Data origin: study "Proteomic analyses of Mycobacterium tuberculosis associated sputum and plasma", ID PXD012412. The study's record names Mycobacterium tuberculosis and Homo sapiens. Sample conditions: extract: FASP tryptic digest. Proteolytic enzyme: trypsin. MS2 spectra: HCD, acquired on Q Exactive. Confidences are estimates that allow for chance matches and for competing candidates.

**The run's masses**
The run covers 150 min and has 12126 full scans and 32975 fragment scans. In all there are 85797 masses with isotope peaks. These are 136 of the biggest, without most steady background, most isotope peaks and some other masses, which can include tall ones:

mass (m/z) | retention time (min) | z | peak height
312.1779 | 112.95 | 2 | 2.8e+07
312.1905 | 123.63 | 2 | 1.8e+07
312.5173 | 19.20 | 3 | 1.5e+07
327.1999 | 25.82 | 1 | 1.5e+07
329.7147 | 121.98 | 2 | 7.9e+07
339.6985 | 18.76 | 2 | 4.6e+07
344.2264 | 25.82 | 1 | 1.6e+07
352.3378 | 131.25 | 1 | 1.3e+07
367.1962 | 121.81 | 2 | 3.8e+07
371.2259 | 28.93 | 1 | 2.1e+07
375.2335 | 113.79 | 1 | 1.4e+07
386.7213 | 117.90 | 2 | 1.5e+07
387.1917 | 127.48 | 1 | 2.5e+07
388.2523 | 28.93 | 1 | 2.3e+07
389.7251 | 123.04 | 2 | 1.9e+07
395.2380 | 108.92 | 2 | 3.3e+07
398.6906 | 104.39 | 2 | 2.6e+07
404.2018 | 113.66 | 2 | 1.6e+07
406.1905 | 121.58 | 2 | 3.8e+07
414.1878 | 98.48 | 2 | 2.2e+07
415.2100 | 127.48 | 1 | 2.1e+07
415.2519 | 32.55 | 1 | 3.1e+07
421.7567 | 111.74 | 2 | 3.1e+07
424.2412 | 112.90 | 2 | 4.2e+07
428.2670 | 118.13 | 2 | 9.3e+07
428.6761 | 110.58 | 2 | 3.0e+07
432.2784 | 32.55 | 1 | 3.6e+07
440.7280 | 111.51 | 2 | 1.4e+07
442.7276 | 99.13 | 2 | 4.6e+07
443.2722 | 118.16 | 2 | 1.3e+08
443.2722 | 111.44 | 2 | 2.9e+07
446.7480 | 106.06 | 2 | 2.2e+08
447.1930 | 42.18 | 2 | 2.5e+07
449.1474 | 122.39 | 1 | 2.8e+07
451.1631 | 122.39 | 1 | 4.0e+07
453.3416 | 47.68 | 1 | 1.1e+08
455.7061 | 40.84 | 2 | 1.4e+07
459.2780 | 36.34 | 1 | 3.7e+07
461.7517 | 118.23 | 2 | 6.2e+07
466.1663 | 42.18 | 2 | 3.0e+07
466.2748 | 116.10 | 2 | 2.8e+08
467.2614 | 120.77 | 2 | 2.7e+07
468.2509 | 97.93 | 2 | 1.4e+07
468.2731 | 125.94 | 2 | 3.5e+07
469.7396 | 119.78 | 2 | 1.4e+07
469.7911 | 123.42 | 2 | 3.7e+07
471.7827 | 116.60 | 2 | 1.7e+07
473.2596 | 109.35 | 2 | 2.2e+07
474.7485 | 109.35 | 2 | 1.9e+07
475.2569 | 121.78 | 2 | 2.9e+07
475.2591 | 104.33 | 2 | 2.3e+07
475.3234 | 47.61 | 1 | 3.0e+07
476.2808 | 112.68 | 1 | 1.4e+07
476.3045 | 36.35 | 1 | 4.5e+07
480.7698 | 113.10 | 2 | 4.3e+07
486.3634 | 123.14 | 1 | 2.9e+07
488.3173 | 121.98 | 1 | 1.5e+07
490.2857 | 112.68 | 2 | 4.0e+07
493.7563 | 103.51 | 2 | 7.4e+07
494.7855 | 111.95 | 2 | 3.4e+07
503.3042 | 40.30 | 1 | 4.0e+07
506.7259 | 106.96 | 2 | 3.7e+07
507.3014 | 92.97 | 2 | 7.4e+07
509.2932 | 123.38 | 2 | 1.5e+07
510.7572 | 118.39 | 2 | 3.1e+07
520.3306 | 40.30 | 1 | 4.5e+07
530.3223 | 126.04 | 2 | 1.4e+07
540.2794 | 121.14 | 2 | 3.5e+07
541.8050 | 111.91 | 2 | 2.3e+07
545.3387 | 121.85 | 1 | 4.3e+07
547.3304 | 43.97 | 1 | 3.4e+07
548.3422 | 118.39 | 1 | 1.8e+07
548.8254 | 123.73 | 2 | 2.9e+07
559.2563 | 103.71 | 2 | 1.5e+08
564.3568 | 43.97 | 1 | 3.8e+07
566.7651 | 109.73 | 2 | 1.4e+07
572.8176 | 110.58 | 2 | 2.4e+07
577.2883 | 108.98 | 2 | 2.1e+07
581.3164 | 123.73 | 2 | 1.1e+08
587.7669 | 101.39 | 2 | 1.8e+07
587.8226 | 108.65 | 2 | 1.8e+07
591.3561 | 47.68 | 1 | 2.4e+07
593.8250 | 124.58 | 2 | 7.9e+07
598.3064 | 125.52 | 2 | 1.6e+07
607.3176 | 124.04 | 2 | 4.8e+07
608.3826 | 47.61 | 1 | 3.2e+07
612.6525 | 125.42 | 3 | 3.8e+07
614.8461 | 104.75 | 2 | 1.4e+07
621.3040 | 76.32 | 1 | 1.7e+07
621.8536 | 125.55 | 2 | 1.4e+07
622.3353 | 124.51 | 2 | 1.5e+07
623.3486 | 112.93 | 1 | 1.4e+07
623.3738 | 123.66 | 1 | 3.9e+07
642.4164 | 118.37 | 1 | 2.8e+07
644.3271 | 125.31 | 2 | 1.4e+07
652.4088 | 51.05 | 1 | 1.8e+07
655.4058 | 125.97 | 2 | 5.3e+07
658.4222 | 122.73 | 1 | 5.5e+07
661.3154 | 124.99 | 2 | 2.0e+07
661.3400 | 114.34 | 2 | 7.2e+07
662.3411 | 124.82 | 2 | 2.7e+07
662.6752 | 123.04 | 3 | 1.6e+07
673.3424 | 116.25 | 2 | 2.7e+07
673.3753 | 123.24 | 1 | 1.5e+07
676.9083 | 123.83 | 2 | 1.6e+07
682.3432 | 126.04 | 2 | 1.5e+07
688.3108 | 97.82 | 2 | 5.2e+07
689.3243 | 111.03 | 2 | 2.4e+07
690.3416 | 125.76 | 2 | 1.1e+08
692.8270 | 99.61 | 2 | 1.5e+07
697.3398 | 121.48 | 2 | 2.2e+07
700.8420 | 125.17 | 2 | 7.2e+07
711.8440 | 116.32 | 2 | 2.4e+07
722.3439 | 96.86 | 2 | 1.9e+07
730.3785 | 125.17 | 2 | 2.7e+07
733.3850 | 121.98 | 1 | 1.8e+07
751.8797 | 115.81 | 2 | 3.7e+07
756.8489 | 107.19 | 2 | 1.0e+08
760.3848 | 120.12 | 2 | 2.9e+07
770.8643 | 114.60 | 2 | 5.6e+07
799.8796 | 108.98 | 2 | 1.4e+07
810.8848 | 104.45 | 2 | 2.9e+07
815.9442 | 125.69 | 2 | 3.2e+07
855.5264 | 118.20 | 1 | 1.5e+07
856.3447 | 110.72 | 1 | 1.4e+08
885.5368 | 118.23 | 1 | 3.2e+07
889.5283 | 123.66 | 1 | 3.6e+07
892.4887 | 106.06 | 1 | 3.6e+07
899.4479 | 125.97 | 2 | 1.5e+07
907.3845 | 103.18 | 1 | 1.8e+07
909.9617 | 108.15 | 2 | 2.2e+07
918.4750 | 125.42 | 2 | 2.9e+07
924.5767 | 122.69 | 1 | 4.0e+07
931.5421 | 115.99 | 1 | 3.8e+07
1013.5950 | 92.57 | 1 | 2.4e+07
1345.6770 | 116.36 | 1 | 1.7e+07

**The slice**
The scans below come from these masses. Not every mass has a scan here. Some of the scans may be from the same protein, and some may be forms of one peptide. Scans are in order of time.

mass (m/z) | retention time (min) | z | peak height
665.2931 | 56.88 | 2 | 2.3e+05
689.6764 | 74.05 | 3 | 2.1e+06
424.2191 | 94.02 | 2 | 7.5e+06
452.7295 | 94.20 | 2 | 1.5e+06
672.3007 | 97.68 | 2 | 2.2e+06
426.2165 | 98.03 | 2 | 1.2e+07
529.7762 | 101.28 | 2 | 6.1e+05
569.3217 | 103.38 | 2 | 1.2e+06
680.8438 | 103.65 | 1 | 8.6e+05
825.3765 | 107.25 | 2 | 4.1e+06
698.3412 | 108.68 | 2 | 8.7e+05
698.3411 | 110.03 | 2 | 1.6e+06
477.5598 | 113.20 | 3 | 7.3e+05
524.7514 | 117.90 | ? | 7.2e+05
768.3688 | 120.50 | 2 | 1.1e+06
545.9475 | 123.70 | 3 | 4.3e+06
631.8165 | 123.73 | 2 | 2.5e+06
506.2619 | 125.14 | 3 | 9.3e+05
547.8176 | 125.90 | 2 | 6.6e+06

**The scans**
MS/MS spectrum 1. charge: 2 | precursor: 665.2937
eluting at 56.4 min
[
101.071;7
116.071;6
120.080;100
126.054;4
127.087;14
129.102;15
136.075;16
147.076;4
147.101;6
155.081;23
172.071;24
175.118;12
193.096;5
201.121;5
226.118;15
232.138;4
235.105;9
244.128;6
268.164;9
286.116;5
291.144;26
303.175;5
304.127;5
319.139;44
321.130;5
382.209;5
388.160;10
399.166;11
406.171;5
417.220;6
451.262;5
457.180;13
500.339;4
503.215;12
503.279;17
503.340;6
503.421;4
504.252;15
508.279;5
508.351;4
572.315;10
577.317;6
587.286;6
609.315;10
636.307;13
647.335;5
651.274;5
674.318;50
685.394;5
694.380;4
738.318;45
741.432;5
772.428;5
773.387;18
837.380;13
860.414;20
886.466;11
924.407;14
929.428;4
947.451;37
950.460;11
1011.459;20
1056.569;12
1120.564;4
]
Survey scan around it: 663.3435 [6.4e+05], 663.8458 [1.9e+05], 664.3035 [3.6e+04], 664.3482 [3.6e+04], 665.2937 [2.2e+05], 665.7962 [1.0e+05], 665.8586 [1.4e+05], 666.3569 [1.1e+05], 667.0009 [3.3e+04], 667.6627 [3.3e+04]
Match: [Carbamyl]-GAFSSVSM[Oxidation]SGGAGR (0.85)
Labelled peaks:
[
101.071;7 "unassigned"
116.071;6 "unassigned"
120.080;100 "imm. F"
126.054;4 "unassigned"
127.087;14 "unassigned"
129.102;15 "unassigned"
136.075;16 "unassigned"
147.076;4 "unassigned"
147.101;6 "unassigned"
155.081;23 "unassigned"
172.071;24 "b2"
175.118;12 "y1"
193.096;5 "unassigned"
201.121;5 "unassigned"
226.118;15 "unassigned"
232.138;4 "y2"
235.105;9 "internal-FS"
244.128;6 "unassigned"
268.164;9 "unassigned"
286.116;5 "unassigned"
291.144;26 "a3"
303.175;5 "y3"
304.127;5 "unassigned"
319.139;44 "b3"
321.130;5 "unassigned"
382.209;5 "unassigned"
388.160;10 "b4-H2O"
399.166;11 "unassigned"
406.171;5 "b4"
417.220;6 "y5"
451.262;5 "unassigned"
457.180;13 "unassigned"
500.339;4 "unassigned"
503.215;12 "unassigned"
503.279;17 "unassigned"
503.340;6 "unassigned"
503.421;4 "unassigned"
504.252;15 "y6"
508.279;5 "unassigned"
508.351;4 "unassigned"
572.315;10 "unassigned"
577.317;6 "unassigned"
587.286;6 "y7-CH4SO"
609.315;10 "unassigned"
636.307;13 "unassigned"
647.335;5 "unassigned"
651.274;5 "unassigned"
674.318;50 "y8-CH4SO"
685.394;5 "unassigned"
694.380;4 "unassigned"
738.318;45 "y8"
741.432;5 "unassigned"
772.428;5 "unassigned"
773.387;18 "y9-CH4SO"
837.380;13 "y9"
860.414;20 "y10-CH4SO"
886.466;11 "unassigned"
924.407;14 "y10"
929.428;4 "unassigned"
947.451;37 "y11-CH4SO"
950.460;11 "unassigned"
1011.459;20 "y11"
1056.569;12 "unassigned"
1120.564;4 "unassigned"
]

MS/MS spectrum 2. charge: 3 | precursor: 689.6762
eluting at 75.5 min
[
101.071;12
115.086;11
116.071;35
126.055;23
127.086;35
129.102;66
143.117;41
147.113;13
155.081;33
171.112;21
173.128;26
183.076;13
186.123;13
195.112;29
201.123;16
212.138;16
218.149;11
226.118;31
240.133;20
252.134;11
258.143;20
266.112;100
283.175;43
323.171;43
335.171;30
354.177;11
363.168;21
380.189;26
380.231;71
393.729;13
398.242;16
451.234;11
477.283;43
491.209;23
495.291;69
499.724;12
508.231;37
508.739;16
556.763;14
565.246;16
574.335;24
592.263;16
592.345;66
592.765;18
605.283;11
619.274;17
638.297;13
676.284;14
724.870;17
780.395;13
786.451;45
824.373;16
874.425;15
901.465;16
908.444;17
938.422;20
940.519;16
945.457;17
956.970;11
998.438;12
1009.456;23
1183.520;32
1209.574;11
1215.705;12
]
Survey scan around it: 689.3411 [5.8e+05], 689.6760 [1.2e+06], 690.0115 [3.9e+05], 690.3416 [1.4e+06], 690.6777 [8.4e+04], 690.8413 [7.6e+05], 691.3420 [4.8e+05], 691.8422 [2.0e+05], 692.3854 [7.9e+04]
Match: unknown

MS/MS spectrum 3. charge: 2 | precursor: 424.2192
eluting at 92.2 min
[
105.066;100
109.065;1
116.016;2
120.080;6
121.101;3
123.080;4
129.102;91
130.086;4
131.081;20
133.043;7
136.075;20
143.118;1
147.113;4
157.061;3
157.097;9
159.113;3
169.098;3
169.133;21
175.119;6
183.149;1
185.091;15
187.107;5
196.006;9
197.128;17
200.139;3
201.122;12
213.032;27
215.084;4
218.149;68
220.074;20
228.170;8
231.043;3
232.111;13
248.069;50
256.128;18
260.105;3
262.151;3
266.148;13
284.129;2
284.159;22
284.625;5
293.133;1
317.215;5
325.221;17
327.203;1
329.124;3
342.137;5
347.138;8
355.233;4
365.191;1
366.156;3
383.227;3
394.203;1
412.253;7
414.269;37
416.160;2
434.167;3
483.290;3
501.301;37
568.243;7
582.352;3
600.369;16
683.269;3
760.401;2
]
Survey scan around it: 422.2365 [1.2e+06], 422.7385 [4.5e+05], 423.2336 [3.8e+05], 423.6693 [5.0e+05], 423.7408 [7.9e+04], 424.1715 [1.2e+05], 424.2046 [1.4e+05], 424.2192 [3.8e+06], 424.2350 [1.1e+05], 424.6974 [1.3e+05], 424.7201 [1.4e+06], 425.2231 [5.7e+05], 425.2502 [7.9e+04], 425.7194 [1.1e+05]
Match: SC[Carbamidomethyl]VSPVKA (0.99)
Labelled peaks:
[
105.066;100 "unassigned"
109.065;1 "unassigned"
116.016;2 "unassigned"
120.080;6 "unassigned"
121.101;3 "unassigned"
123.080;4 "unassigned"
129.102;91 "unassigned"
130.086;4 "unassigned"
131.081;20 "unassigned"
133.043;7 "imm. C(cam)"
136.075;20 "unassigned"
143.118;1 "unassigned"
147.113;4 "unassigned"
157.061;3 "unassigned"
157.097;9 "unassigned"
159.113;3 "unassigned"
169.098;3 "unassigned"
169.133;21 "unassigned"
175.119;6 "unassigned"
183.149;1 "unassigned"
185.091;15 "unassigned"
187.107;5 "unassigned"
196.006;9 "unassigned"
197.128;17 "unassigned"
200.139;3 "y2-H2O"
201.122;12 "y2-NH3"
213.032;27 "unassigned"
215.084;4 "unassigned"
218.149;68 "y2"
220.074;20 "a2"
228.170;8 "unassigned"
231.043;3 "unassigned"
232.111;13 "unassigned"
248.069;50 "b2"
256.128;18 "unassigned"
260.105;3 "unassigned"
262.151;3 "unassigned"
266.148;13 "internal-VSP-H2O"
284.129;2 "unassigned"
284.159;22 "internal-VSP"
284.625;5 "unassigned"
293.133;1 "unassigned"
317.215;5 "y3"
325.221;17 "internal-PVK"
327.203;1 "unassigned"
329.124;3 "b3-H2O"
342.137;5 "unassigned"
347.138;8 "b3"
355.233;4 "unassigned"
365.191;1 "unassigned"
366.156;3 "unassigned"
383.227;3 "internal-VSPV"
394.203;1 "unassigned"
412.253;7 "internal-SPVK"
414.269;37 "y4"
416.160;2 "b4-H2O"
434.167;3 "b4"
483.290;3 "y5-H2O"
501.301;37 "y5"
568.243;7 "unassigned"
582.352;3 "unassigned"
600.369;16 "y6"
683.269;3 "unassigned"
760.401;2 "y7"
]

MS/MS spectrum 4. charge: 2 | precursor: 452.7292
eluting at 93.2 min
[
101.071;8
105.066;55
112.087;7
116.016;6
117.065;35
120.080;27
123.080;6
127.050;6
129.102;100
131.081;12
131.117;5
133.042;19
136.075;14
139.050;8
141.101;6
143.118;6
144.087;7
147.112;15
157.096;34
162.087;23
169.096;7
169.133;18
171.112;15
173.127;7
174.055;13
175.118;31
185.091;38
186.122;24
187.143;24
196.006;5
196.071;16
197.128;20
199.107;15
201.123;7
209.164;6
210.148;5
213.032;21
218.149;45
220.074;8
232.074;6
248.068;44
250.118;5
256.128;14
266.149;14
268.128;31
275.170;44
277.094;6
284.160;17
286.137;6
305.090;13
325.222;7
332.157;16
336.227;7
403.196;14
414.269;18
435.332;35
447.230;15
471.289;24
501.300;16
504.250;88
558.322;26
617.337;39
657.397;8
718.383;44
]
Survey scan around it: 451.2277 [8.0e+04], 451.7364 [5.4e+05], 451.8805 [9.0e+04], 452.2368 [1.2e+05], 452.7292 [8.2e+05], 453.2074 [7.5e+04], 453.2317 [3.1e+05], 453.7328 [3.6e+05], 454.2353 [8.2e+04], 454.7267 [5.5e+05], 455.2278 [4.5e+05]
Match: [Carbamidomethyl]-SC[Carbamidomethyl]VSPVKA (0.30) / SC[Carbamidomethyl]VSPVK[Carbamidomethyl]A (0.05)
Labelled peaks for the leading candidate:
[
101.071;8 "unassigned"
105.066;55 "unassigned"
112.087;7 "unassigned"
116.016;6 "unassigned"
117.065;35 "a1"
120.080;27 "unassigned"
123.080;6 "unassigned"
127.050;6 "unassigned"
129.102;100 "unassigned"
131.081;12 "unassigned"
131.117;5 "unassigned"
133.042;19 "imm. C(cam)"
136.075;14 "unassigned"
139.050;8 "unassigned"
141.101;6 "unassigned"
143.118;6 "unassigned"
144.087;7 "unassigned"
147.112;15 "unassigned"
157.096;34 "unassigned"
162.087;23 "unassigned"
169.096;7 "unassigned"
169.133;18 "unassigned"
171.112;15 "unassigned"
173.127;7 "unassigned"
174.055;13 "unassigned"
175.118;31 "unassigned"
185.091;38 "unassigned"
186.122;24 "unassigned"
187.143;24 "unassigned"
196.006;5 "unassigned"
196.071;16 "unassigned"
197.128;20 "unassigned"
199.107;15 "unassigned"
201.123;7 "y2-NH3"
209.164;6 "unassigned"
210.148;5 "unassigned"
213.032;21 "unassigned"
218.149;45 "y2"
220.074;8 "unassigned"
232.074;6 "unassigned"
248.068;44 "unassigned"
250.118;5 "unassigned"
256.128;14 "unassigned"
266.149;14 "unassigned"
268.128;31 "unassigned"
275.170;44 "unassigned"
277.094;6 "a2"
284.160;17 "unassigned"
286.137;6 "unassigned"
305.090;13 "b2"
325.222;7 "unassigned"
332.157;16 "unassigned"
336.227;7 "unassigned"
403.196;14 "unassigned"
414.269;18 "y4"
435.332;35 "unassigned"
447.230;15 "unassigned"
471.289;24 "unassigned"
501.300;16 "y5"
504.250;88 "unassigned"
558.322;26 "unassigned"
617.337;39 "unassigned"
657.397;8 "unassigned"
718.383;44 "unassigned"
]

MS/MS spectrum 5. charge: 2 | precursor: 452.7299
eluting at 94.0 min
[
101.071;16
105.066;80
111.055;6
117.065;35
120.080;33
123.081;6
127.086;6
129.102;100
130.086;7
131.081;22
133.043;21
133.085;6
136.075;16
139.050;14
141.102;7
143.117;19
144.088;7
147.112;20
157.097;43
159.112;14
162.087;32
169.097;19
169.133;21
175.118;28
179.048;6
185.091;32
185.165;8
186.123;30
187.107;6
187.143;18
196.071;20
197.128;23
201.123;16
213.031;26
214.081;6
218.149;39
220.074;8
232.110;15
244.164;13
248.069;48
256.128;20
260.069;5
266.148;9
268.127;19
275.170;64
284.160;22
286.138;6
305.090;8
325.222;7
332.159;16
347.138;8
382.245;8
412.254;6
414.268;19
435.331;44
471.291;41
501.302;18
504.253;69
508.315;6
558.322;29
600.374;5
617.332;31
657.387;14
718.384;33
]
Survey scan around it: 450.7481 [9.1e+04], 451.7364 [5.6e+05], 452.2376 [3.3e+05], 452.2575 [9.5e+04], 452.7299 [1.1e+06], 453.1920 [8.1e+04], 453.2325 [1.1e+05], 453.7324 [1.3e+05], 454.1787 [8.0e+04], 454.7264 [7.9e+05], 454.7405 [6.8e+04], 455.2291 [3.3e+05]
Against scan 3, this peptide measures about 57.02 Da heavier. The peaks in common include scan 3's b2 and b3. Moved by the same mass: that scan's y2 to 275.170, y4 to 471.291, y5 to 558.322, y6 to 657.387.
Match: SC[Carbamidomethyl]VSPVK[Carbamidomethyl]A (0.50)
Labelled peaks:
[
101.071;16 "unassigned"
105.066;80 "unassigned"
111.055;6 "unassigned"
117.065;35 "unassigned"
120.080;33 "unassigned"
123.081;6 "unassigned"
127.086;6 "unassigned"
129.102;100 "unassigned"
130.086;7 "unassigned"
131.081;22 "unassigned"
133.043;21 "imm. C(cam)"
133.085;6 "unassigned"
136.075;16 "unassigned"
139.050;14 "unassigned"
141.102;7 "unassigned"
143.117;19 "unassigned"
144.088;7 "unassigned"
147.112;20 "unassigned"
157.097;43 "unassigned"
159.112;14 "unassigned"
162.087;32 "unassigned"
169.097;19 "unassigned"
169.133;21 "unassigned"
175.118;28 "unassigned"
179.048;6 "unassigned"
185.091;32 "unassigned"
185.165;8 "unassigned"
186.123;30 "unassigned"
187.107;6 "unassigned"
187.143;18 "unassigned"
196.071;20 "unassigned"
197.128;23 "unassigned"
201.123;16 "unassigned"
213.031;26 "unassigned"
214.081;6 "unassigned"
218.149;39 "unassigned"
220.074;8 "a2"
232.110;15 "unassigned"
244.164;13 "unassigned"
248.069;48 "b2"
256.128;20 "unassigned"
260.069;5 "unassigned"
266.148;9 "unassigned"
268.127;19 "unassigned"
275.170;64 "y2"
284.160;22 "unassigned"
286.138;6 "unassigned"
305.090;8 "unassigned"
325.222;7 "unassigned"
332.159;16 "unassigned"
347.138;8 "b3"
382.245;8 "unassigned"
412.254;6 "unassigned"
414.268;19 "unassigned"
435.331;44 "unassigned"
471.291;41 "y4"
501.302;18 "unassigned"
504.253;69 "unassigned"
508.315;6 "unassigned"
558.322;29 "y5"
600.374;5 "unassigned"
617.332;31 "unassigned"
657.387;14 "y6"
718.384;33 "unassigned"
]

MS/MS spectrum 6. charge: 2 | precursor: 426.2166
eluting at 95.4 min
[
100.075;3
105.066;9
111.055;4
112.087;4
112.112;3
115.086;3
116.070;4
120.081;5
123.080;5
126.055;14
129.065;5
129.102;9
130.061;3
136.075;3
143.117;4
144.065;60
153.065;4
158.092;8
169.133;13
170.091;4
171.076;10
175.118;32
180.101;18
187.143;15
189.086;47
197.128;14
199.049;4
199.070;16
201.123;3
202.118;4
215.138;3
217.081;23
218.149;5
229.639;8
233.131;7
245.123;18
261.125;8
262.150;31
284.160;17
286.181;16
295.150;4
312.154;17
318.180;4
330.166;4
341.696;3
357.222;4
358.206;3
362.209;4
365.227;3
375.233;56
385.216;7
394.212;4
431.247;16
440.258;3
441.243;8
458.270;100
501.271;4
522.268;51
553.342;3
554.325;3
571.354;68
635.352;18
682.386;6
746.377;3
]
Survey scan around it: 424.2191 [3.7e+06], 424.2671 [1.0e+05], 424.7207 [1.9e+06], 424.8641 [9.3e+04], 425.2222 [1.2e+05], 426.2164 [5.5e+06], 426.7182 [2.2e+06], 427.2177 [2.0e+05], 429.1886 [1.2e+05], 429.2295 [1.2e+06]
Match: DTLM[Oxidation]ISR (0.99)
Labelled peaks:
[
100.075;3 "unassigned"
105.066;9 "unassigned"
111.055;4 "unassigned"
112.087;4 "imm. R-NH3"
112.112;3 "unassigned"
115.086;3 "unassigned"
116.070;4 "unassigned"
120.081;5 "unassigned"
123.080;5 "unassigned"
126.055;14 "unassigned"
129.065;5 "unassigned"
129.102;9 "unassigned"
130.061;3 "unassigned"
136.075;3 "unassigned"
143.117;4 "unassigned"
144.065;60 "unassigned"
153.065;4 "unassigned"
158.092;8 "y1-NH3"
169.133;13 "unassigned"
170.091;4 "unassigned"
171.076;10 "unassigned"
175.118;32 "y1"
180.101;18 "unassigned"
187.143;15 "unassigned"
189.086;47 "a2"
197.128;14 "unassigned"
199.049;4 "unassigned"
199.070;16 "b2-H2O"
201.123;3 "unassigned"
202.118;4 "unassigned"
215.138;3 "unassigned"
217.081;23 "b2"
218.149;5 "unassigned"
229.639;8 "unassigned"
233.131;7 "unassigned"
245.123;18 "y2-NH3"
261.125;8 "unassigned"
262.150;31 "y2"
284.160;17 "unassigned"
286.181;16 "y5-CH4SO++"
295.150;4 "unassigned"
312.154;17 "b3-H2O"
318.180;4 "y5++"
330.166;4 "b3"
341.696;3 "unassigned"
357.222;4 "y3-H2O"
358.206;3 "y3-NH3"
362.209;4 "unassigned"
365.227;3 "unassigned"
375.233;56 "y3"
385.216;7 "unassigned"
394.212;4 "unassigned"
431.247;16 "unassigned"
440.258;3 "unassigned"
441.243;8 "unassigned"
458.270;100 "y4-CH4SO"
501.271;4 "unassigned"
522.268;51 "y4"
553.342;3 "unassigned"
554.325;3 "unassigned"
571.354;68 "y5-CH4SO"
635.352;18 "y5"
682.386;6 "unassigned"
746.377;3 "unassigned"
]

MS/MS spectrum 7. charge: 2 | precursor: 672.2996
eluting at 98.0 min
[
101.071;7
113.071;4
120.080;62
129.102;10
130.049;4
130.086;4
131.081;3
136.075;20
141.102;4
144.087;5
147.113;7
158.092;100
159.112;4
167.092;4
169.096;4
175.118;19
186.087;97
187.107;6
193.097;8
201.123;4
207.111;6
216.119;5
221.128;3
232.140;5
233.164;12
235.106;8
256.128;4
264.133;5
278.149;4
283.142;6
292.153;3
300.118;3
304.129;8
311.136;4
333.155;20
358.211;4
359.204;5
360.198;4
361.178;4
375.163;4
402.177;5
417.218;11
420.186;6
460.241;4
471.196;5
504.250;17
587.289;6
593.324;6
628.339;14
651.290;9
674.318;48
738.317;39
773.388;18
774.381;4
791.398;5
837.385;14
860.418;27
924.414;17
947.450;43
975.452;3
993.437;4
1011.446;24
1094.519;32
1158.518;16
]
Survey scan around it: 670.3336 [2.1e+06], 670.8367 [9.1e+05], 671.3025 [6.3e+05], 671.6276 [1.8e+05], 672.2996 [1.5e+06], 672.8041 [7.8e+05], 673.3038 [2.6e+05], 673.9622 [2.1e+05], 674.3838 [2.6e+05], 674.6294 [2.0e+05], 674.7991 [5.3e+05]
Against scan 1, this peptide measures about 14.01 Da heavier. Recurring here: that scan's y1, y2, y5, y6, y8, y9, y10 and y11. Moved by the same mass: scan 1's b2 to 186.087, b3 to 333.155, b4 to 420.186.
Match: [Carbamidomethyl]-GAFSSVSM[Oxidation]SGGAGR (0.70)
Labelled peaks:
[
101.071;7 "unassigned"
113.071;4 "unassigned"
120.080;62 "imm. F"
129.102;10 "unassigned"
130.049;4 "unassigned"
130.086;4 "unassigned"
131.081;3 "unassigned"
136.075;20 "unassigned"
141.102;4 "unassigned"
144.087;5 "unassigned"
147.113;7 "unassigned"
158.092;100 "a2"
159.112;4 "internal-SV-CO"
167.092;4 "unassigned"
169.096;4 "internal-SV-H2O"
175.118;19 "y1"
186.087;97 "b2"
187.107;6 "internal-SV"
193.097;8 "unassigned"
201.123;4 "unassigned"
207.111;6 "internal-FS-CO"
216.119;5 "unassigned"
221.128;3 "unassigned"
232.140;5 "y2"
233.164;12 "unassigned"
235.106;8 "internal-FS"
256.128;4 "unassigned"
264.133;5 "unassigned"
278.149;4 "unassigned"
283.142;6 "unassigned"
292.153;3 "unassigned"
300.118;3 "unassigned"
304.129;8 "unassigned"
311.136;4 "unassigned"
333.155;20 "b3"
358.211;4 "unassigned"
359.204;5 "unassigned"
360.198;4 "y4"
361.178;4 "unassigned"
375.163;4 "unassigned"
402.177;5 "b4-H2O"
417.218;11 "y5"
420.186;6 "b4"
460.241;4 "unassigned"
471.196;5 "unassigned"
504.250;17 "y6"
587.289;6 "y7-CH4SO"
593.324;6 "unassigned"
628.339;14 "unassigned"
651.290;9 "y7"
674.318;48 "y8-CH4SO"
738.317;39 "y8"
773.388;18 "y9-CH4SO"
774.381;4 "unassigned"
791.398;5 "unassigned"
837.385;14 "y9"
860.418;27 "y10-CH4SO"
924.414;17 "y10"
947.450;43 "y11-CH4SO"
975.452;3 "unassigned"
993.437;4 "y11-H2O"
1011.446;24 "y11"
1094.519;32 "y12-CH4SO"
1158.518;16 "y12"
]

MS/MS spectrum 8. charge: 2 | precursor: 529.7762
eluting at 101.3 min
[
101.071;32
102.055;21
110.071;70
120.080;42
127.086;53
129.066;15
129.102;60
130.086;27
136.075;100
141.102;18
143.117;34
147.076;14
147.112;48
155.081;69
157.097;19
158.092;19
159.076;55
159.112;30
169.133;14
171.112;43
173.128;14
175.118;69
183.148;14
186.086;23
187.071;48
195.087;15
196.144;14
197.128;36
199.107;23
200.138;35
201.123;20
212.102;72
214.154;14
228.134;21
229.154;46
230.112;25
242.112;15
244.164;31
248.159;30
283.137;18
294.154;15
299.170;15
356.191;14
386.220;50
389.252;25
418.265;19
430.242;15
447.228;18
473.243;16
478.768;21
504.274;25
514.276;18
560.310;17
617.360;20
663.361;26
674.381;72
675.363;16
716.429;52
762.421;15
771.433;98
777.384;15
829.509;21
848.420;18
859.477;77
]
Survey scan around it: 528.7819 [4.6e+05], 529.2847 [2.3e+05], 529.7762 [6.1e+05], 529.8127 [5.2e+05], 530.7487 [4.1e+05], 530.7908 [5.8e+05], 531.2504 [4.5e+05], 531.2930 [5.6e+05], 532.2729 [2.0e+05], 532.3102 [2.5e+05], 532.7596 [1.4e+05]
Match: DATPGIDLTR (0.99)
Labelled peaks:
[
101.071;32 "unassigned"
102.055;21 "unassigned"
110.071;70 "unassigned"
120.080;42 "unassigned"
127.086;53 "unassigned"
129.066;15 "unassigned"
129.102;60 "unassigned"
130.086;27 "unassigned"
136.075;100 "unassigned"
141.102;18 "unassigned"
143.117;34 "unassigned"
147.076;14 "unassigned"
147.112;48 "unassigned"
155.081;69 "unassigned"
157.097;19 "unassigned"
158.092;19 "y1-NH3"
159.076;55 "a2"
159.112;30 "unassigned"
169.133;14 "unassigned"
171.112;43 "unassigned"
173.128;14 "unassigned"
175.118;69 "y1"
183.148;14 "unassigned"
186.086;23 "unassigned"
187.071;48 "b2"
195.087;15 "unassigned"
196.144;14 "unassigned"
197.128;36 "unassigned"
199.107;23 "unassigned"
200.138;35 "unassigned"
201.123;20 "unassigned"
212.102;72 "unassigned"
214.154;14 "unassigned"
228.134;21 "unassigned"
229.154;46 "unassigned"
230.112;25 "unassigned"
242.112;15 "unassigned"
244.164;31 "unassigned"
248.159;30 "unassigned"
283.137;18 "unassigned"
294.154;15 "unassigned"
299.170;15 "unassigned"
356.191;14 "unassigned"
386.220;50 "y7++"
389.252;25 "y3"
418.265;19 "unassigned"
430.242;15 "unassigned"
447.228;18 "unassigned"
473.243;16 "unassigned"
478.768;21 "unassigned"
504.274;25 "y4"
514.276;18 "unassigned"
560.310;17 "unassigned"
617.360;20 "y5"
663.361;26 "unassigned"
674.381;72 "y6"
675.363;16 "unassigned"
716.429;52 "unassigned"
762.421;15 "unassigned"
771.433;98 "y7"
777.384;15 "unassigned"
829.509;21 "unassigned"
848.420;18 "unassigned"
859.477;77 "unassigned"
]

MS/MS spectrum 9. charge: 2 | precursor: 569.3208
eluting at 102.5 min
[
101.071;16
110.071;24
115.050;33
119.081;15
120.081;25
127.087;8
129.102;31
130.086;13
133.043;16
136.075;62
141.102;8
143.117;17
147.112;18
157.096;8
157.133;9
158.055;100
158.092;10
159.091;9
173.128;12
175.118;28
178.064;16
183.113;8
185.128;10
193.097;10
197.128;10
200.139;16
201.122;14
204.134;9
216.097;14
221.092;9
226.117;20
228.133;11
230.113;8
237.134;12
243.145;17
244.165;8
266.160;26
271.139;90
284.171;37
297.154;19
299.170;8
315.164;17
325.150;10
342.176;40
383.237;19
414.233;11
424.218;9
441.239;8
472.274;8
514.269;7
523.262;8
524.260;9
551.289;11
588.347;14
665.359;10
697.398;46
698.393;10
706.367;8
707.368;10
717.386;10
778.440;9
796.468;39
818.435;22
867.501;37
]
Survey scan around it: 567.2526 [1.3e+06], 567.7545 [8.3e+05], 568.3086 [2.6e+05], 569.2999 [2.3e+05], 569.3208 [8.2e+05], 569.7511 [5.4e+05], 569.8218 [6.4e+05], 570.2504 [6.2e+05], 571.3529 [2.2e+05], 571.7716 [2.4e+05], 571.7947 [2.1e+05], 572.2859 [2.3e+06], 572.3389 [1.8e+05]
Match: [Carbamyl]-NLAVSQVVHK (0.85)
Labelled peaks:
[
101.071;16 "imm. Q"
110.071;24 "imm. H"
115.050;33 "unassigned"
119.081;15 "unassigned"
120.081;25 "unassigned"
127.087;8 "unassigned"
129.102;31 "y1-H2O"
130.086;13 "y1-NH3"
133.043;16 "unassigned"
136.075;62 "unassigned"
141.102;8 "unassigned"
143.117;17 "unassigned"
147.112;18 "y1"
157.096;8 "unassigned"
157.133;9 "internal-LA-CO"
158.055;100 "b1"
158.092;10 "unassigned"
159.091;9 "unassigned"
173.128;12 "unassigned"
175.118;28 "unassigned"
178.064;16 "unassigned"
183.113;8 "unassigned"
185.128;10 "internal-LA"
193.097;10 "unassigned"
197.128;10 "unassigned"
200.139;16 "internal-QV-CO"
201.122;14 "unassigned"
204.134;9 "unassigned"
216.097;14 "internal-SQ"
221.092;9 "unassigned"
226.117;20 "unassigned"
228.133;11 "internal-QV"
230.113;8 "unassigned"
237.134;12 "internal-VH"
243.145;17 "a2"
244.165;8 "unassigned"
266.160;26 "y2-H2O"
271.139;90 "b2"
284.171;37 "y2"
297.154;19 "internal-VSQ-H2O"
299.170;8 "unassigned"
315.164;17 "internal-VSQ"
325.150;10 "b3-NH3"
342.176;40 "b3"
383.237;19 "y3"
414.233;11 "internal-VSQV"
424.218;9 "b4-NH3"
441.239;8 "b4"
472.274;8 "unassigned"
514.269;7 "unassigned"
523.262;8 "unassigned"
524.260;9 "unassigned"
551.289;11 "unassigned"
588.347;14 "unassigned"
665.359;10 "unassigned"
697.398;46 "y6"
698.393;10 "unassigned"
706.367;8 "unassigned"
707.368;10 "unassigned"
717.386;10 "unassigned"
778.440;9 "unassigned"
796.468;39 "y7"
818.435;22 "unassigned"
867.501;37 "y8"
]

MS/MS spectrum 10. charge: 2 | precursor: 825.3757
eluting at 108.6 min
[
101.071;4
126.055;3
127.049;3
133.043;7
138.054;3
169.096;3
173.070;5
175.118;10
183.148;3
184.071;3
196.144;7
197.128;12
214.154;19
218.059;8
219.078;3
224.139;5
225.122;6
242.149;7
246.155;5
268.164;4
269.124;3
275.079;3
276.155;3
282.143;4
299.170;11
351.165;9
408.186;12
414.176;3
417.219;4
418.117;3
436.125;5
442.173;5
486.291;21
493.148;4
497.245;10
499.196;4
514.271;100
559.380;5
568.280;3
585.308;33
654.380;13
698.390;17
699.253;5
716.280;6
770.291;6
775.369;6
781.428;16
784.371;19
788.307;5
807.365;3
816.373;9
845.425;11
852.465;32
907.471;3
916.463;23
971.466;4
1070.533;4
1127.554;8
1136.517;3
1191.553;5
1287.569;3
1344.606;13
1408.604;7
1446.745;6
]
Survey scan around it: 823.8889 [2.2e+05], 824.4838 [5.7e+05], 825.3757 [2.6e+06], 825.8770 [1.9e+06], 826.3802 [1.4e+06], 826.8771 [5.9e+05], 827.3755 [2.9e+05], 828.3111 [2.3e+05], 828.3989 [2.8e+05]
Match: QLGC[Carbamidomethyl]GW[Dioxidation]AM[Oxidation]LAPGNAR (0.90)
Labelled peaks:
[
101.071;4 "a1"
126.055;3 "unassigned"
127.049;3 "unassigned"
133.043;7 "imm. C(cam)"
138.054;3 "unassigned"
169.096;3 "internal-AP"
173.070;5 "unassigned"
175.118;10 "y1"
183.148;3 "unassigned"
184.071;3 "unassigned"
196.144;7 "unassigned"
197.128;12 "unassigned"
214.154;19 "a2"
218.059;8 "internal-GC[Carbamidomethyl]"
219.078;3 "internal-AM[Oxidation]"
224.139;5 "b2-H2O"
225.122;6 "b2-NH3"
242.149;7 "b2"
246.155;5 "y2"
268.164;4 "unassigned"
269.124;3 "internal-PGN"
275.079;3 "internal-GC[Carbamidomethyl]G"
276.155;3 "unassigned"
282.143;4 "b3-NH3"
299.170;11 "b3"
351.165;9 "unassigned"
408.186;12 "unassigned"
414.176;3 "unassigned"
417.219;4 "y4"
418.117;3 "unassigned"
436.125;5 "internal-C[Carbamidomethyl]GW[Dioxidation]"
442.173;5 "b4-NH3"
486.291;21 "unassigned"
493.148;4 "internal-GC[Carbamidomethyl]GW[Dioxidation]"
497.245;10 "y5-NH3"
499.196;4 "b5-NH3"
514.271;100 "y5"
559.380;5 "unassigned"
568.280;3 "y6-NH3"
585.308;33 "y6"
654.380;13 "unassigned"
698.390;17 "y7"
699.253;5 "unassigned"
716.280;6 "b6-H2O"
770.291;6 "unassigned"
775.369;6 "unassigned"
781.428;16 "y8-CH4SO"
784.371;19 "unassigned"
788.307;5 "b7-NH3"
807.365;3 "unassigned"
816.373;9 "precursor-H2O++"
845.425;11 "y8"
852.465;32 "y9-CH4SO"
907.471;3 "unassigned"
916.463;23 "y9"
971.466;4 "unassigned"
1070.533;4 "y10-CH4SO"
1127.554;8 "y11-CH4SO"
1136.517;3 "unassigned"
1191.553;5 "y11"
1287.569;3 "unassigned"
1344.606;13 "y13-CH4SO"
1408.604;7 "y13"
1446.745;6 "unassigned"
]

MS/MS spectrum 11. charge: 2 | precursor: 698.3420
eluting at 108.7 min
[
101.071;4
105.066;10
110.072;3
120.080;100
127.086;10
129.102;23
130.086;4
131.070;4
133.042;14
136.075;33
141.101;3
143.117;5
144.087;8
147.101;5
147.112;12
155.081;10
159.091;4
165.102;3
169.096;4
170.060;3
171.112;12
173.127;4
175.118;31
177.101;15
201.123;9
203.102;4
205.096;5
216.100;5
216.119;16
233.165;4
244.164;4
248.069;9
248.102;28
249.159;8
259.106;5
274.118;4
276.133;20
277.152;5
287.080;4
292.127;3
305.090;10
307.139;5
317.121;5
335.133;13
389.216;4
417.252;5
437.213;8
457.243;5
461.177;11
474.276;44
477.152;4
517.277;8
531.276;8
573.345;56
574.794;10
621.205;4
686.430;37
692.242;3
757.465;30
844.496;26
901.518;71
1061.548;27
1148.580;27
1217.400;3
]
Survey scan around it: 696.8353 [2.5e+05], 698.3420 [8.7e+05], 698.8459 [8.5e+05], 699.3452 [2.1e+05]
Match: [Carbamyl]-GFSC[Carbamidomethyl]GSAIVGGGKR (0.85)
Labelled peaks:
[
101.071;4 "unassigned"
105.066;10 "unassigned"
110.072;3 "unassigned"
120.080;100 "imm. F"
127.086;10 "unassigned"
129.102;23 "unassigned"
130.086;4 "unassigned"
131.070;4 "unassigned"
133.042;14 "imm. C(cam)"
136.075;33 "unassigned"
141.101;3 "unassigned"
143.117;5 "unassigned"
144.087;8 "unassigned"
147.101;5 "unassigned"
147.112;12 "unassigned"
155.081;10 "unassigned"
159.091;4 "unassigned"
165.102;3 "unassigned"
169.096;4 "unassigned"
170.060;3 "unassigned"
171.112;12 "unassigned"
173.127;4 "unassigned"
175.118;31 "y1"
177.101;15 "unassigned"
201.123;9 "unassigned"
203.102;4 "unassigned"
205.096;5 "unassigned"
216.100;5 "unassigned"
216.119;16 "unassigned"
233.165;4 "unassigned"
244.164;4 "unassigned"
248.069;9 "internal-SC[Carbamidomethyl]"
248.102;28 "b2"
249.159;8 "unassigned"
259.106;5 "unassigned"
274.118;4 "unassigned"
276.133;20 "unassigned"
277.152;5 "unassigned"
287.080;4 "internal-SC[Carbamidomethyl]G-H2O"
292.127;3 "unassigned"
305.090;10 "internal-SC[Carbamidomethyl]G"
307.139;5 "a3"
317.121;5 "b3-H2O"
335.133;13 "b3"
389.216;4 "unassigned"
417.252;5 "y4"
437.213;8 "unassigned"
457.243;5 "unassigned"
461.177;11 "unassigned"
474.276;44 "y5"
477.152;4 "b4-H2O"
517.277;8 "unassigned"
531.276;8 "y11++"
573.345;56 "y6"
574.794;10 "y12++"
621.205;4 "b6-H2O"
686.430;37 "y7"
692.242;3 "b7-H2O"
757.465;30 "y8"
844.496;26 "y9"
901.518;71 "y10"
1061.548;27 "y11"
1148.580;27 "y12"
1217.400;3 "unassigned"
]

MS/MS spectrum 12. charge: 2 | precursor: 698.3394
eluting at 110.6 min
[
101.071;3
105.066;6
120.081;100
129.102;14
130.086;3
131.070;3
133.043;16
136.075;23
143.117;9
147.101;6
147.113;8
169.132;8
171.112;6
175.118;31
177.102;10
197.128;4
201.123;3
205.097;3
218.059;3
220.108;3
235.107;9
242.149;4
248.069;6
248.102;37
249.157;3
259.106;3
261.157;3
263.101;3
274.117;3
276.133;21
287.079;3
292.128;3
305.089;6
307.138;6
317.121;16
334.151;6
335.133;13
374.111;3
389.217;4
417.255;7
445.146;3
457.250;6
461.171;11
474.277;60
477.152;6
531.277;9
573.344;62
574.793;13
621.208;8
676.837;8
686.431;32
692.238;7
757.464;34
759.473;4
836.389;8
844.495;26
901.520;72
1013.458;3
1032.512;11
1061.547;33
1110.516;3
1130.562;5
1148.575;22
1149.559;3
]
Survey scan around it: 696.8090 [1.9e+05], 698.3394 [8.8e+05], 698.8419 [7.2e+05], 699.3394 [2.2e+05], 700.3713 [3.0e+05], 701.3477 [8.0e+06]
The same precursor as scan 11, but 2 min later. Recurring here: scan 11's y7, y8, y9, y10, y11, y11++, y12 and y12++.
Match: [Carbamyl]-GFSC[Carbamidomethyl]GSAIVGGGKR (0.80)
Labelled peaks:
[
101.071;3 "unassigned"
105.066;6 "unassigned"
120.081;100 "imm. F"
129.102;14 "unassigned"
130.086;3 "unassigned"
131.070;3 "unassigned"
133.043;16 "imm. C(cam)"
136.075;23 "unassigned"
143.117;9 "unassigned"
147.101;6 "unassigned"
147.113;8 "unassigned"
169.132;8 "unassigned"
171.112;6 "unassigned"
175.118;31 "y1"
177.102;10 "unassigned"
197.128;4 "unassigned"
201.123;3 "unassigned"
205.097;3 "unassigned"
218.059;3 "internal-C[Carbamidomethyl]G"
220.108;3 "a2"
235.107;9 "internal-FS"
242.149;4 "unassigned"
248.069;6 "internal-SC[Carbamidomethyl]"
248.102;37 "b2"
249.157;3 "unassigned"
259.106;3 "unassigned"
261.157;3 "unassigned"
263.101;3 "unassigned"
274.117;3 "unassigned"
276.133;21 "unassigned"
287.079;3 "internal-SC[Carbamidomethyl]G-H2O"
292.128;3 "unassigned"
305.089;6 "internal-SC[Carbamidomethyl]G"
307.138;6 "a3"
317.121;16 "b3-H2O"
334.151;6 "unassigned"
335.133;13 "b3"
374.111;3 "unassigned"
389.217;4 "unassigned"
417.255;7 "y4"
445.146;3 "unassigned"
457.250;6 "y5-NH3"
461.171;11 "unassigned"
474.277;60 "y5"
477.152;6 "b4-H2O"
531.277;9 "y11++"
573.344;62 "y6"
574.793;13 "y12++"
621.208;8 "b6-H2O"
676.837;8 "unassigned"
686.431;32 "y7"
692.238;7 "b7-H2O"
757.464;34 "y8"
759.473;4 "unassigned"
836.389;8 "unassigned"
844.495;26 "y9"
901.520;72 "y10"
1013.458;3 "unassigned"
1032.512;11 "unassigned"
1061.547;33 "y11"
1110.516;3 "unassigned"
1130.562;5 "y12-H2O"
1148.575;22 "y12"
1149.559;3 "unassigned"
]

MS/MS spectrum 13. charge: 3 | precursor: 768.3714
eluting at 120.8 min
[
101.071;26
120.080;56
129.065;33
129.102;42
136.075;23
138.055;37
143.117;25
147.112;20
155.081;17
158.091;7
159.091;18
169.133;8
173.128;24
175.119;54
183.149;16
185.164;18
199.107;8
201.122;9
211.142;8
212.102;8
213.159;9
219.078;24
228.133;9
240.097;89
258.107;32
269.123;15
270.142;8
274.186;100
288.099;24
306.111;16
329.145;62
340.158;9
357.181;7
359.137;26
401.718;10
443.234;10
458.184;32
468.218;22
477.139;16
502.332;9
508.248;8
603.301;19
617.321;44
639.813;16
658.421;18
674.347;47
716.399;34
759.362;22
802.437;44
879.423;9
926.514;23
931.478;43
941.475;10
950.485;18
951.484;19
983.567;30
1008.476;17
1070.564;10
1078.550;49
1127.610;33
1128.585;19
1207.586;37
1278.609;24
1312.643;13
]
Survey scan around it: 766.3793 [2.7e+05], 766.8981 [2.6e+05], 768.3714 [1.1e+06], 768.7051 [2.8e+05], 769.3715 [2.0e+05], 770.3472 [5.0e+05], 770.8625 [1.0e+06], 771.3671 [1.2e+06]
Match: AM[Oxidation]SAPGNAQFGQGSGPIVLDDVR (0.90)
Labelled peaks:
[
101.071;26 "imm. Q"
120.080;56 "imm. F"
129.065;33 "unassigned"
129.102;42 "unassigned"
136.075;23 "unassigned"
138.055;37 "unassigned"
143.117;25 "unassigned"
147.112;20 "unassigned"
155.081;17 "b2-CH4SO"
158.091;7 "y1-NH3"
159.091;18 "unassigned"
169.133;8 "unassigned"
173.128;24 "unassigned"
175.119;54 "y1"
183.149;16 "unassigned"
185.164;18 "unassigned"
199.107;8 "unassigned"
201.122;9 "unassigned"
211.142;8 "unassigned"
212.102;8 "unassigned"
213.159;9 "unassigned"
219.078;24 "b2"
228.133;9 "unassigned"
240.097;89 "unassigned"
258.107;32 "unassigned"
269.123;15 "internal-PGN"
270.142;8 "unassigned"
274.186;100 "y2"
288.099;24 "b3-H2O"
306.111;16 "b3"
329.145;62 "unassigned"
340.158;9 "internal-APGN"
357.181;7 "unassigned"
359.137;26 "b4-H2O"
401.718;10 "unassigned"
443.234;10 "unassigned"
458.184;32 "unassigned"
468.218;22 "internal-PGNAQ"
477.139;16 "unassigned"
502.332;9 "unassigned"
508.248;8 "unassigned"
603.301;19 "unassigned"
617.321;44 "y5"
639.813;16 "unassigned"
658.421;18 "unassigned"
674.347;47 "unassigned"
716.399;34 "y6"
759.362;22 "unassigned"
802.437;44 "unassigned"
879.423;9 "unassigned"
926.514;23 "y8"
931.478;43 "unassigned"
941.475;10 "unassigned"
950.485;18 "unassigned"
951.484;19 "unassigned"
983.567;30 "y9"
1008.476;17 "unassigned"
1070.564;10 "y10"
1078.550;49 "unassigned"
1127.610;33 "y11"
1128.585;19 "unassigned"
1207.586;37 "unassigned"
1278.609;24 "unassigned"
1312.643;13 "unassigned"
]

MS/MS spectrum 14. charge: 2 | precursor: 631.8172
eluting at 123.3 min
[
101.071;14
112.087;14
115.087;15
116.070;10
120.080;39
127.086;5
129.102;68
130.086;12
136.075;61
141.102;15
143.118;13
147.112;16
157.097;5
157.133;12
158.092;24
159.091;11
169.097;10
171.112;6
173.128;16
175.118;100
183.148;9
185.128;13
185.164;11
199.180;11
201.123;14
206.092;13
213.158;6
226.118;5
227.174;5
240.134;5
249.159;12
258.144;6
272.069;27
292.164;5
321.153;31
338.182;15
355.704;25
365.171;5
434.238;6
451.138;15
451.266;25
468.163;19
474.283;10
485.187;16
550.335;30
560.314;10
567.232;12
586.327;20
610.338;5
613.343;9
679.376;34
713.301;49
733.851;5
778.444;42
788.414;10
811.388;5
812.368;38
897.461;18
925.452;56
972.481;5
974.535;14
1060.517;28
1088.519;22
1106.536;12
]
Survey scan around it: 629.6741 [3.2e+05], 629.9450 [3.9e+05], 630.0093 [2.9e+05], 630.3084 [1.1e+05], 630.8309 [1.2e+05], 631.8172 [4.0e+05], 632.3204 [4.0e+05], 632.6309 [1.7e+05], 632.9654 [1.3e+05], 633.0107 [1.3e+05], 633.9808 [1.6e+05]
Match: C[Carbamidomethyl]Q[Ammonia-loss]GRVEVLYR (0.75)
Labelled peaks:
[
101.071;14 "unassigned"
112.087;14 "imm. R-NH3"
115.087;15 "unassigned"
116.070;10 "unassigned"
120.080;39 "unassigned"
127.086;5 "unassigned"
129.102;68 "unassigned"
130.086;12 "unassigned"
136.075;61 "imm. Y"
141.102;15 "unassigned"
143.118;13 "unassigned"
147.112;16 "unassigned"
157.097;5 "unassigned"
157.133;12 "unassigned"
158.092;24 "y1-NH3"
159.091;11 "unassigned"
169.097;10 "unassigned"
171.112;6 "unassigned"
173.128;16 "unassigned"
175.118;100 "y1"
183.148;9 "unassigned"
185.128;13 "unassigned"
185.164;11 "internal-VL-CO"
199.180;11 "unassigned"
201.123;14 "unassigned"
206.092;13 "unassigned"
213.158;6 "internal-VL"
226.118;5 "unassigned"
227.174;5 "unassigned"
240.134;5 "unassigned"
249.159;12 "unassigned"
258.144;6 "unassigned"
272.069;27 "b2"
292.164;5 "unassigned"
321.153;31 "y2-NH3"
338.182;15 "y2"
355.704;25 "unassigned"
365.171;5 "unassigned"
434.238;6 "y3-NH3"
451.138;15 "unassigned"
451.266;25 "y3"
468.163;19 "b4-NH3"
474.283;10 "unassigned"
485.187;16 "b4"
550.335;30 "y4"
560.314;10 "unassigned"
567.232;12 "b5-NH3"
586.327;20 "unassigned"
610.338;5 "unassigned"
613.343;9 "unassigned"
679.376;34 "y5"
713.301;49 "b6"
733.851;5 "unassigned"
778.444;42 "y6"
788.414;10 "unassigned"
811.388;5 "unassigned"
812.368;38 "b7"
897.461;18 "a8"
925.452;56 "b8"
972.481;5 "unassigned"
974.535;14 "y8-NH3"
1060.517;28 "a9"
1088.519;22 "b9"
1106.536;12 "unassigned"
]

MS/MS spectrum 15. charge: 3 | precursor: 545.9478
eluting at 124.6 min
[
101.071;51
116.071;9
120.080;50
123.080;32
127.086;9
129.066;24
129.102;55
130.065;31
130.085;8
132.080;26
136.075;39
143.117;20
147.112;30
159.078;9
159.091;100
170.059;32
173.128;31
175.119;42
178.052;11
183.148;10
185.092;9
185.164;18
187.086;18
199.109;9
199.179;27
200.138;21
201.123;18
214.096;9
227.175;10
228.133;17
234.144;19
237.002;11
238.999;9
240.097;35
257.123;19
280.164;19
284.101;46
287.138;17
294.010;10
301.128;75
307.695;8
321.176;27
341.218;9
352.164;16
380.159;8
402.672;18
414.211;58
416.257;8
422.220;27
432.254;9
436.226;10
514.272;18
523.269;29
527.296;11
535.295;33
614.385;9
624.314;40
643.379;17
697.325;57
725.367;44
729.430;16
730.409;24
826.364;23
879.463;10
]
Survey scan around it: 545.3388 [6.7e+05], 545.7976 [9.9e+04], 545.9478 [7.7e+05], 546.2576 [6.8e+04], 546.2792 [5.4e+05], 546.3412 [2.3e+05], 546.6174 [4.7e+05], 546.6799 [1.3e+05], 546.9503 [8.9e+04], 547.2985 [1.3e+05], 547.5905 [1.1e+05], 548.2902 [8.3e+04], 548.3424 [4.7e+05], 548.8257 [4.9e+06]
Match: WNLLQQQTTTTSSK (0.99)
Labelled peaks:
[
101.071;51 "imm. Q"
116.071;9 "unassigned"
120.080;50 "unassigned"
123.080;32 "unassigned"
127.086;9 "unassigned"
129.066;24 "unassigned"
129.102;55 "y1-H2O"
130.065;31 "unassigned"
130.085;8 "y1-NH3"
132.080;26 "unassigned"
136.075;39 "unassigned"
143.117;20 "unassigned"
147.112;30 "y1"
159.078;9 "unassigned"
159.091;100 "imm. W"
170.059;32 "unassigned"
173.128;31 "unassigned"
175.119;42 "unassigned"
178.052;11 "unassigned"
183.148;10 "unassigned"
185.092;9 "unassigned"
185.164;18 "unassigned"
187.086;18 "unassigned"
199.109;9 "unassigned"
199.179;27 "unassigned"
200.138;21 "unassigned"
201.123;18 "unassigned"
214.096;9 "unassigned"
227.175;10 "unassigned"
228.133;17 "unassigned"
234.144;19 "y2"
237.002;11 "unassigned"
238.999;9 "unassigned"
240.097;35 "unassigned"
257.123;19 "unassigned"
280.164;19 "unassigned"
284.101;46 "b2-NH3"
287.138;17 "unassigned"
294.010;10 "unassigned"
301.128;75 "b2"
307.695;8 "unassigned"
321.176;27 "y3"
341.218;9 "internal-NLL"
352.164;16 "unassigned"
380.159;8 "unassigned"
402.672;18 "unassigned"
414.211;58 "b3"
416.257;8 "unassigned"
422.220;27 "y4"
432.254;9 "unassigned"
436.226;10 "unassigned"
514.272;18 "unassigned"
523.269;29 "y5"
527.296;11 "b4"
535.295;33 "unassigned"
614.385;9 "unassigned"
624.314;40 "y6"
643.379;17 "unassigned"
697.325;57 "unassigned"
725.367;44 "y7"
729.430;16 "unassigned"
730.409;24 "unassigned"
826.364;23 "unassigned"
879.463;10 "unassigned"
]

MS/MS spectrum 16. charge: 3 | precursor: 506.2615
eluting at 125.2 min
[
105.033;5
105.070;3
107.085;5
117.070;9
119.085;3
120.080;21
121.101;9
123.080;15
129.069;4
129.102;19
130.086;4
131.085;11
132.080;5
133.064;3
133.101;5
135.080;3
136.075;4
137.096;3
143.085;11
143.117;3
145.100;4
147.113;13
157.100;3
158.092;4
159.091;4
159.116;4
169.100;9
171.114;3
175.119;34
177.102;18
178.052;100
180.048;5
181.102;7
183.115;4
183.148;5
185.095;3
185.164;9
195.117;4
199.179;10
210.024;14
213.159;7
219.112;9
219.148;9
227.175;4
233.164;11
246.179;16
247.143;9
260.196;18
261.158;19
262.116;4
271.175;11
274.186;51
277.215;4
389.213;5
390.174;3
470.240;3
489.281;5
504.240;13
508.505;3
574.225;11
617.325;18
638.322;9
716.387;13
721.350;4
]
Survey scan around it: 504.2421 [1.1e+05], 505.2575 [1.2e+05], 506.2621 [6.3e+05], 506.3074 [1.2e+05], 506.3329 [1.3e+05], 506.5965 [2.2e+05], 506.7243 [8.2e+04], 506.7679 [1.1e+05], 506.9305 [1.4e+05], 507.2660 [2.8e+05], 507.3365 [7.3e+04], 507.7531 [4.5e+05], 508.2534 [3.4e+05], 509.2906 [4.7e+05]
Compared with scan 13, this peptide measures about 786.33 Da lighter. The peaks in common include scan 13's y1, y2, y5 and y6.
Match: [Carbamidomethyl]-FGQGSGPIVLDDVR (0.70)
Labelled peaks:
[
105.033;5 "unassigned"
105.070;3 "unassigned"
107.085;5 "unassigned"
117.070;9 "unassigned"
119.085;3 "unassigned"
120.080;21 "imm. F"
121.101;9 "unassigned"
123.080;15 "unassigned"
129.069;4 "unassigned"
129.102;19 "unassigned"
130.086;4 "unassigned"
131.085;11 "unassigned"
132.080;5 "unassigned"
133.064;3 "unassigned"
133.101;5 "unassigned"
135.080;3 "unassigned"
136.075;4 "unassigned"
137.096;3 "unassigned"
143.085;11 "unassigned"
143.117;3 "unassigned"
145.100;4 "unassigned"
147.113;13 "unassigned"
157.100;3 "unassigned"
158.092;4 "y1-NH3"
159.091;4 "unassigned"
159.116;4 "unassigned"
169.100;9 "unassigned"
171.114;3 "unassigned"
175.119;34 "y1"
177.102;18 "a1"
178.052;100 "unassigned"
180.048;5 "unassigned"
181.102;7 "unassigned"
183.115;4 "unassigned"
183.148;5 "unassigned"
185.095;3 "unassigned"
185.164;9 "unassigned"
195.117;4 "unassigned"
199.179;10 "unassigned"
210.024;14 "unassigned"
213.159;7 "unassigned"
219.112;9 "unassigned"
219.148;9 "unassigned"
227.175;4 "unassigned"
233.164;11 "unassigned"
246.179;16 "unassigned"
247.143;9 "unassigned"
260.196;18 "unassigned"
261.158;19 "unassigned"
262.116;4 "b2"
271.175;11 "unassigned"
274.186;51 "y2"
277.215;4 "unassigned"
389.213;5 "y3"
390.174;3 "b3"
470.240;3 "unassigned"
489.281;5 "unassigned"
504.240;13 "y4"
508.505;3 "unassigned"
574.225;11 "b6-NH3"
617.325;18 "y5"
638.322;9 "unassigned"
716.387;13 "y6"
721.350;4 "unassigned"
]

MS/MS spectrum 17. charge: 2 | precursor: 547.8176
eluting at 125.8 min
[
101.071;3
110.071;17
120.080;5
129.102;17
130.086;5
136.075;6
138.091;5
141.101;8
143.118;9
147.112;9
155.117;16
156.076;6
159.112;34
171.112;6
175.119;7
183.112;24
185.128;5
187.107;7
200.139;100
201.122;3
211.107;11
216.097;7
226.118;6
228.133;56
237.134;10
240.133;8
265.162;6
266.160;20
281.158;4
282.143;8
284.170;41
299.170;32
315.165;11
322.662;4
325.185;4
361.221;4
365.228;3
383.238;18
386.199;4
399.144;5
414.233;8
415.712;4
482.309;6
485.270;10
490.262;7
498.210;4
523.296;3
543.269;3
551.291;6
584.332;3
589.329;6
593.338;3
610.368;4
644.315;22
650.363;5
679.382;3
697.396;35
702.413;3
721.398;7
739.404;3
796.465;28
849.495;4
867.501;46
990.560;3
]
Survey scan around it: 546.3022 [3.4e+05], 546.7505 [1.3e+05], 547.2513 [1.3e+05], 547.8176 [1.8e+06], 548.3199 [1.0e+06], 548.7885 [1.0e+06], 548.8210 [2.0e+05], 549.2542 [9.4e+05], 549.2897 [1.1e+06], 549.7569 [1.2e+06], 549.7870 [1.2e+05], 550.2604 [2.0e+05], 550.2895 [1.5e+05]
Compared with scan 9, the neutral mass is about 43.01 Da lighter. The peaks in common include scan 9's y1, y2, y3, y6, y7 and y8. Moved by the same mass: that scan's b2 to 228.133, b3 to 299.170.
Match: NLAVSQVVHK (0.99)
Labelled peaks:
[
101.071;3 "imm. Q"
110.071;17 "imm. H"
120.080;5 "unassigned"
129.102;17 "y1-H2O"
130.086;5 "y1-NH3"
136.075;6 "unassigned"
138.091;5 "unassigned"
141.101;8 "unassigned"
143.118;9 "internal-AV-CO"
147.112;9 "y1"
155.117;16 "unassigned"
156.076;6 "unassigned"
159.112;34 "internal-VS-CO"
171.112;6 "internal-AV"
175.119;7 "unassigned"
183.112;24 "unassigned"
185.128;5 "internal-LA"
187.107;7 "internal-VS"
200.139;100 "a2"
201.122;3 "unassigned"
211.107;11 "b2-NH3"
216.097;7 "internal-SQ"
226.118;6 "unassigned"
228.133;56 "b2"
237.134;10 "internal-VH"
240.133;8 "unassigned"
265.162;6 "unassigned"
266.160;20 "y2-H2O"
281.158;4 "b3-H2O"
282.143;8 "b3-NH3"
284.170;41 "y2"
299.170;32 "b3"
315.165;11 "internal-VSQ"
322.662;4 "unassigned"
325.185;4 "unassigned"
361.221;4 "unassigned"
365.228;3 "y3-H2O"
383.238;18 "y3"
386.199;4 "internal-AVSQ"
399.144;5 "unassigned"
414.233;8 "internal-VSQV"
415.712;4 "unassigned"
482.309;6 "y4"
485.270;10 "b5"
490.262;7 "unassigned"
498.210;4 "unassigned"
523.296;3 "unassigned"
543.269;3 "unassigned"
551.291;6 "unassigned"
584.332;3 "unassigned"
589.329;6 "unassigned"
593.338;3 "y5-NH3"
610.368;4 "y5"
644.315;22 "unassigned"
650.363;5 "unassigned"
679.382;3 "y6-H2O"
697.396;35 "y6"
702.413;3 "unassigned"
721.398;7 "unassigned"
739.404;3 "unassigned"
796.465;28 "y7"
849.495;4 "y8-H2O"
867.501;46 "y8"
990.560;3 "unassigned"
]

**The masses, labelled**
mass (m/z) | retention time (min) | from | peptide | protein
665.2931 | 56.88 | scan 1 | [Carbamyl]-GAFSSVSM[Oxidation]SGGAGR | KRT4 (or a close relative), a contaminant
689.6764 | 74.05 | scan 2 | unknown | -
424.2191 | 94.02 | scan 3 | SC[Carbamidomethyl]VSPVKA | SLPI
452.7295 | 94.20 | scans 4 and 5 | SC[Carbamidomethyl]VSPVK[Carbamidomethyl]A (uncertain) | SLPI, if the peptide is right
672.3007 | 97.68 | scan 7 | [Carbamidomethyl]-GAFSSVSM[Oxidation]SGGAGR (uncertain) | KRT4 (or a close relative), a contaminant, if the peptide is right
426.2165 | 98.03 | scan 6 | DTLM[Oxidation]ISR | Immunoglobulin gamma-1 heavy chain (P0DOX5) (or a close relative)
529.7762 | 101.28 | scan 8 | DATPGIDLTR | KRT13 (or a close relative), a contaminant
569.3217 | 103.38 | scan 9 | [Carbamyl]-NLAVSQVVHK | SERPINA3
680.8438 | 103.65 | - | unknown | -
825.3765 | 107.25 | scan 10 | QLGC[Carbamidomethyl]GW[Dioxidation]AM[Oxidation]LAPGNAR | DMBT1
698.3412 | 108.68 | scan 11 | [Carbamyl]-GFSC[Carbamidomethyl]GSAIVGGGKR | KRT4 (or a close relative), a contaminant
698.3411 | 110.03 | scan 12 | [Carbamyl]-GFSC[Carbamidomethyl]GSAIVGGGKR (uncertain) | KRT4 (or a close relative), a contaminant, if the peptide is right
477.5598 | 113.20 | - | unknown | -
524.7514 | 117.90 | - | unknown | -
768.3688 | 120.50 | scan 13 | AM[Oxidation]SAPGNAQFGQGSGPIVLDDVR | DMBT1
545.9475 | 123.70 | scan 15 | WNLLQQQTTTTSSK | KRT4 (or a close relative), a contaminant
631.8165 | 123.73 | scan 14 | C[Carbamidomethyl]Q[Ammonia-loss]GRVEVLYR (uncertain) | DMBT1, if the peptide is right
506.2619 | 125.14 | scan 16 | [Carbamidomethyl]-FGQGSGPIVLDDVR (uncertain) | DMBT1, if the peptide is right
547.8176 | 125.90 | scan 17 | NLAVSQVVHK | SERPINA3

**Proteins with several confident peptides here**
- Scans 1, 11 and 15: 3 peptides of Keratin, type II cytoskeletal 4 (KRT4, P19013), a common contaminant. These scans cover residues 14-41 and 169-182 of its 520 residues. Scans 7 and 12 may belong here too.
- Scans 10 and 13: 2 peptides of Scavenger receptor cysteine-rich domain-containing protein DMBT1 (DMBT1, Q9UGM3). These scans cover residues 280-302 and 534-548 of its 2413 residues. Scans 14 and 16 may belong here too.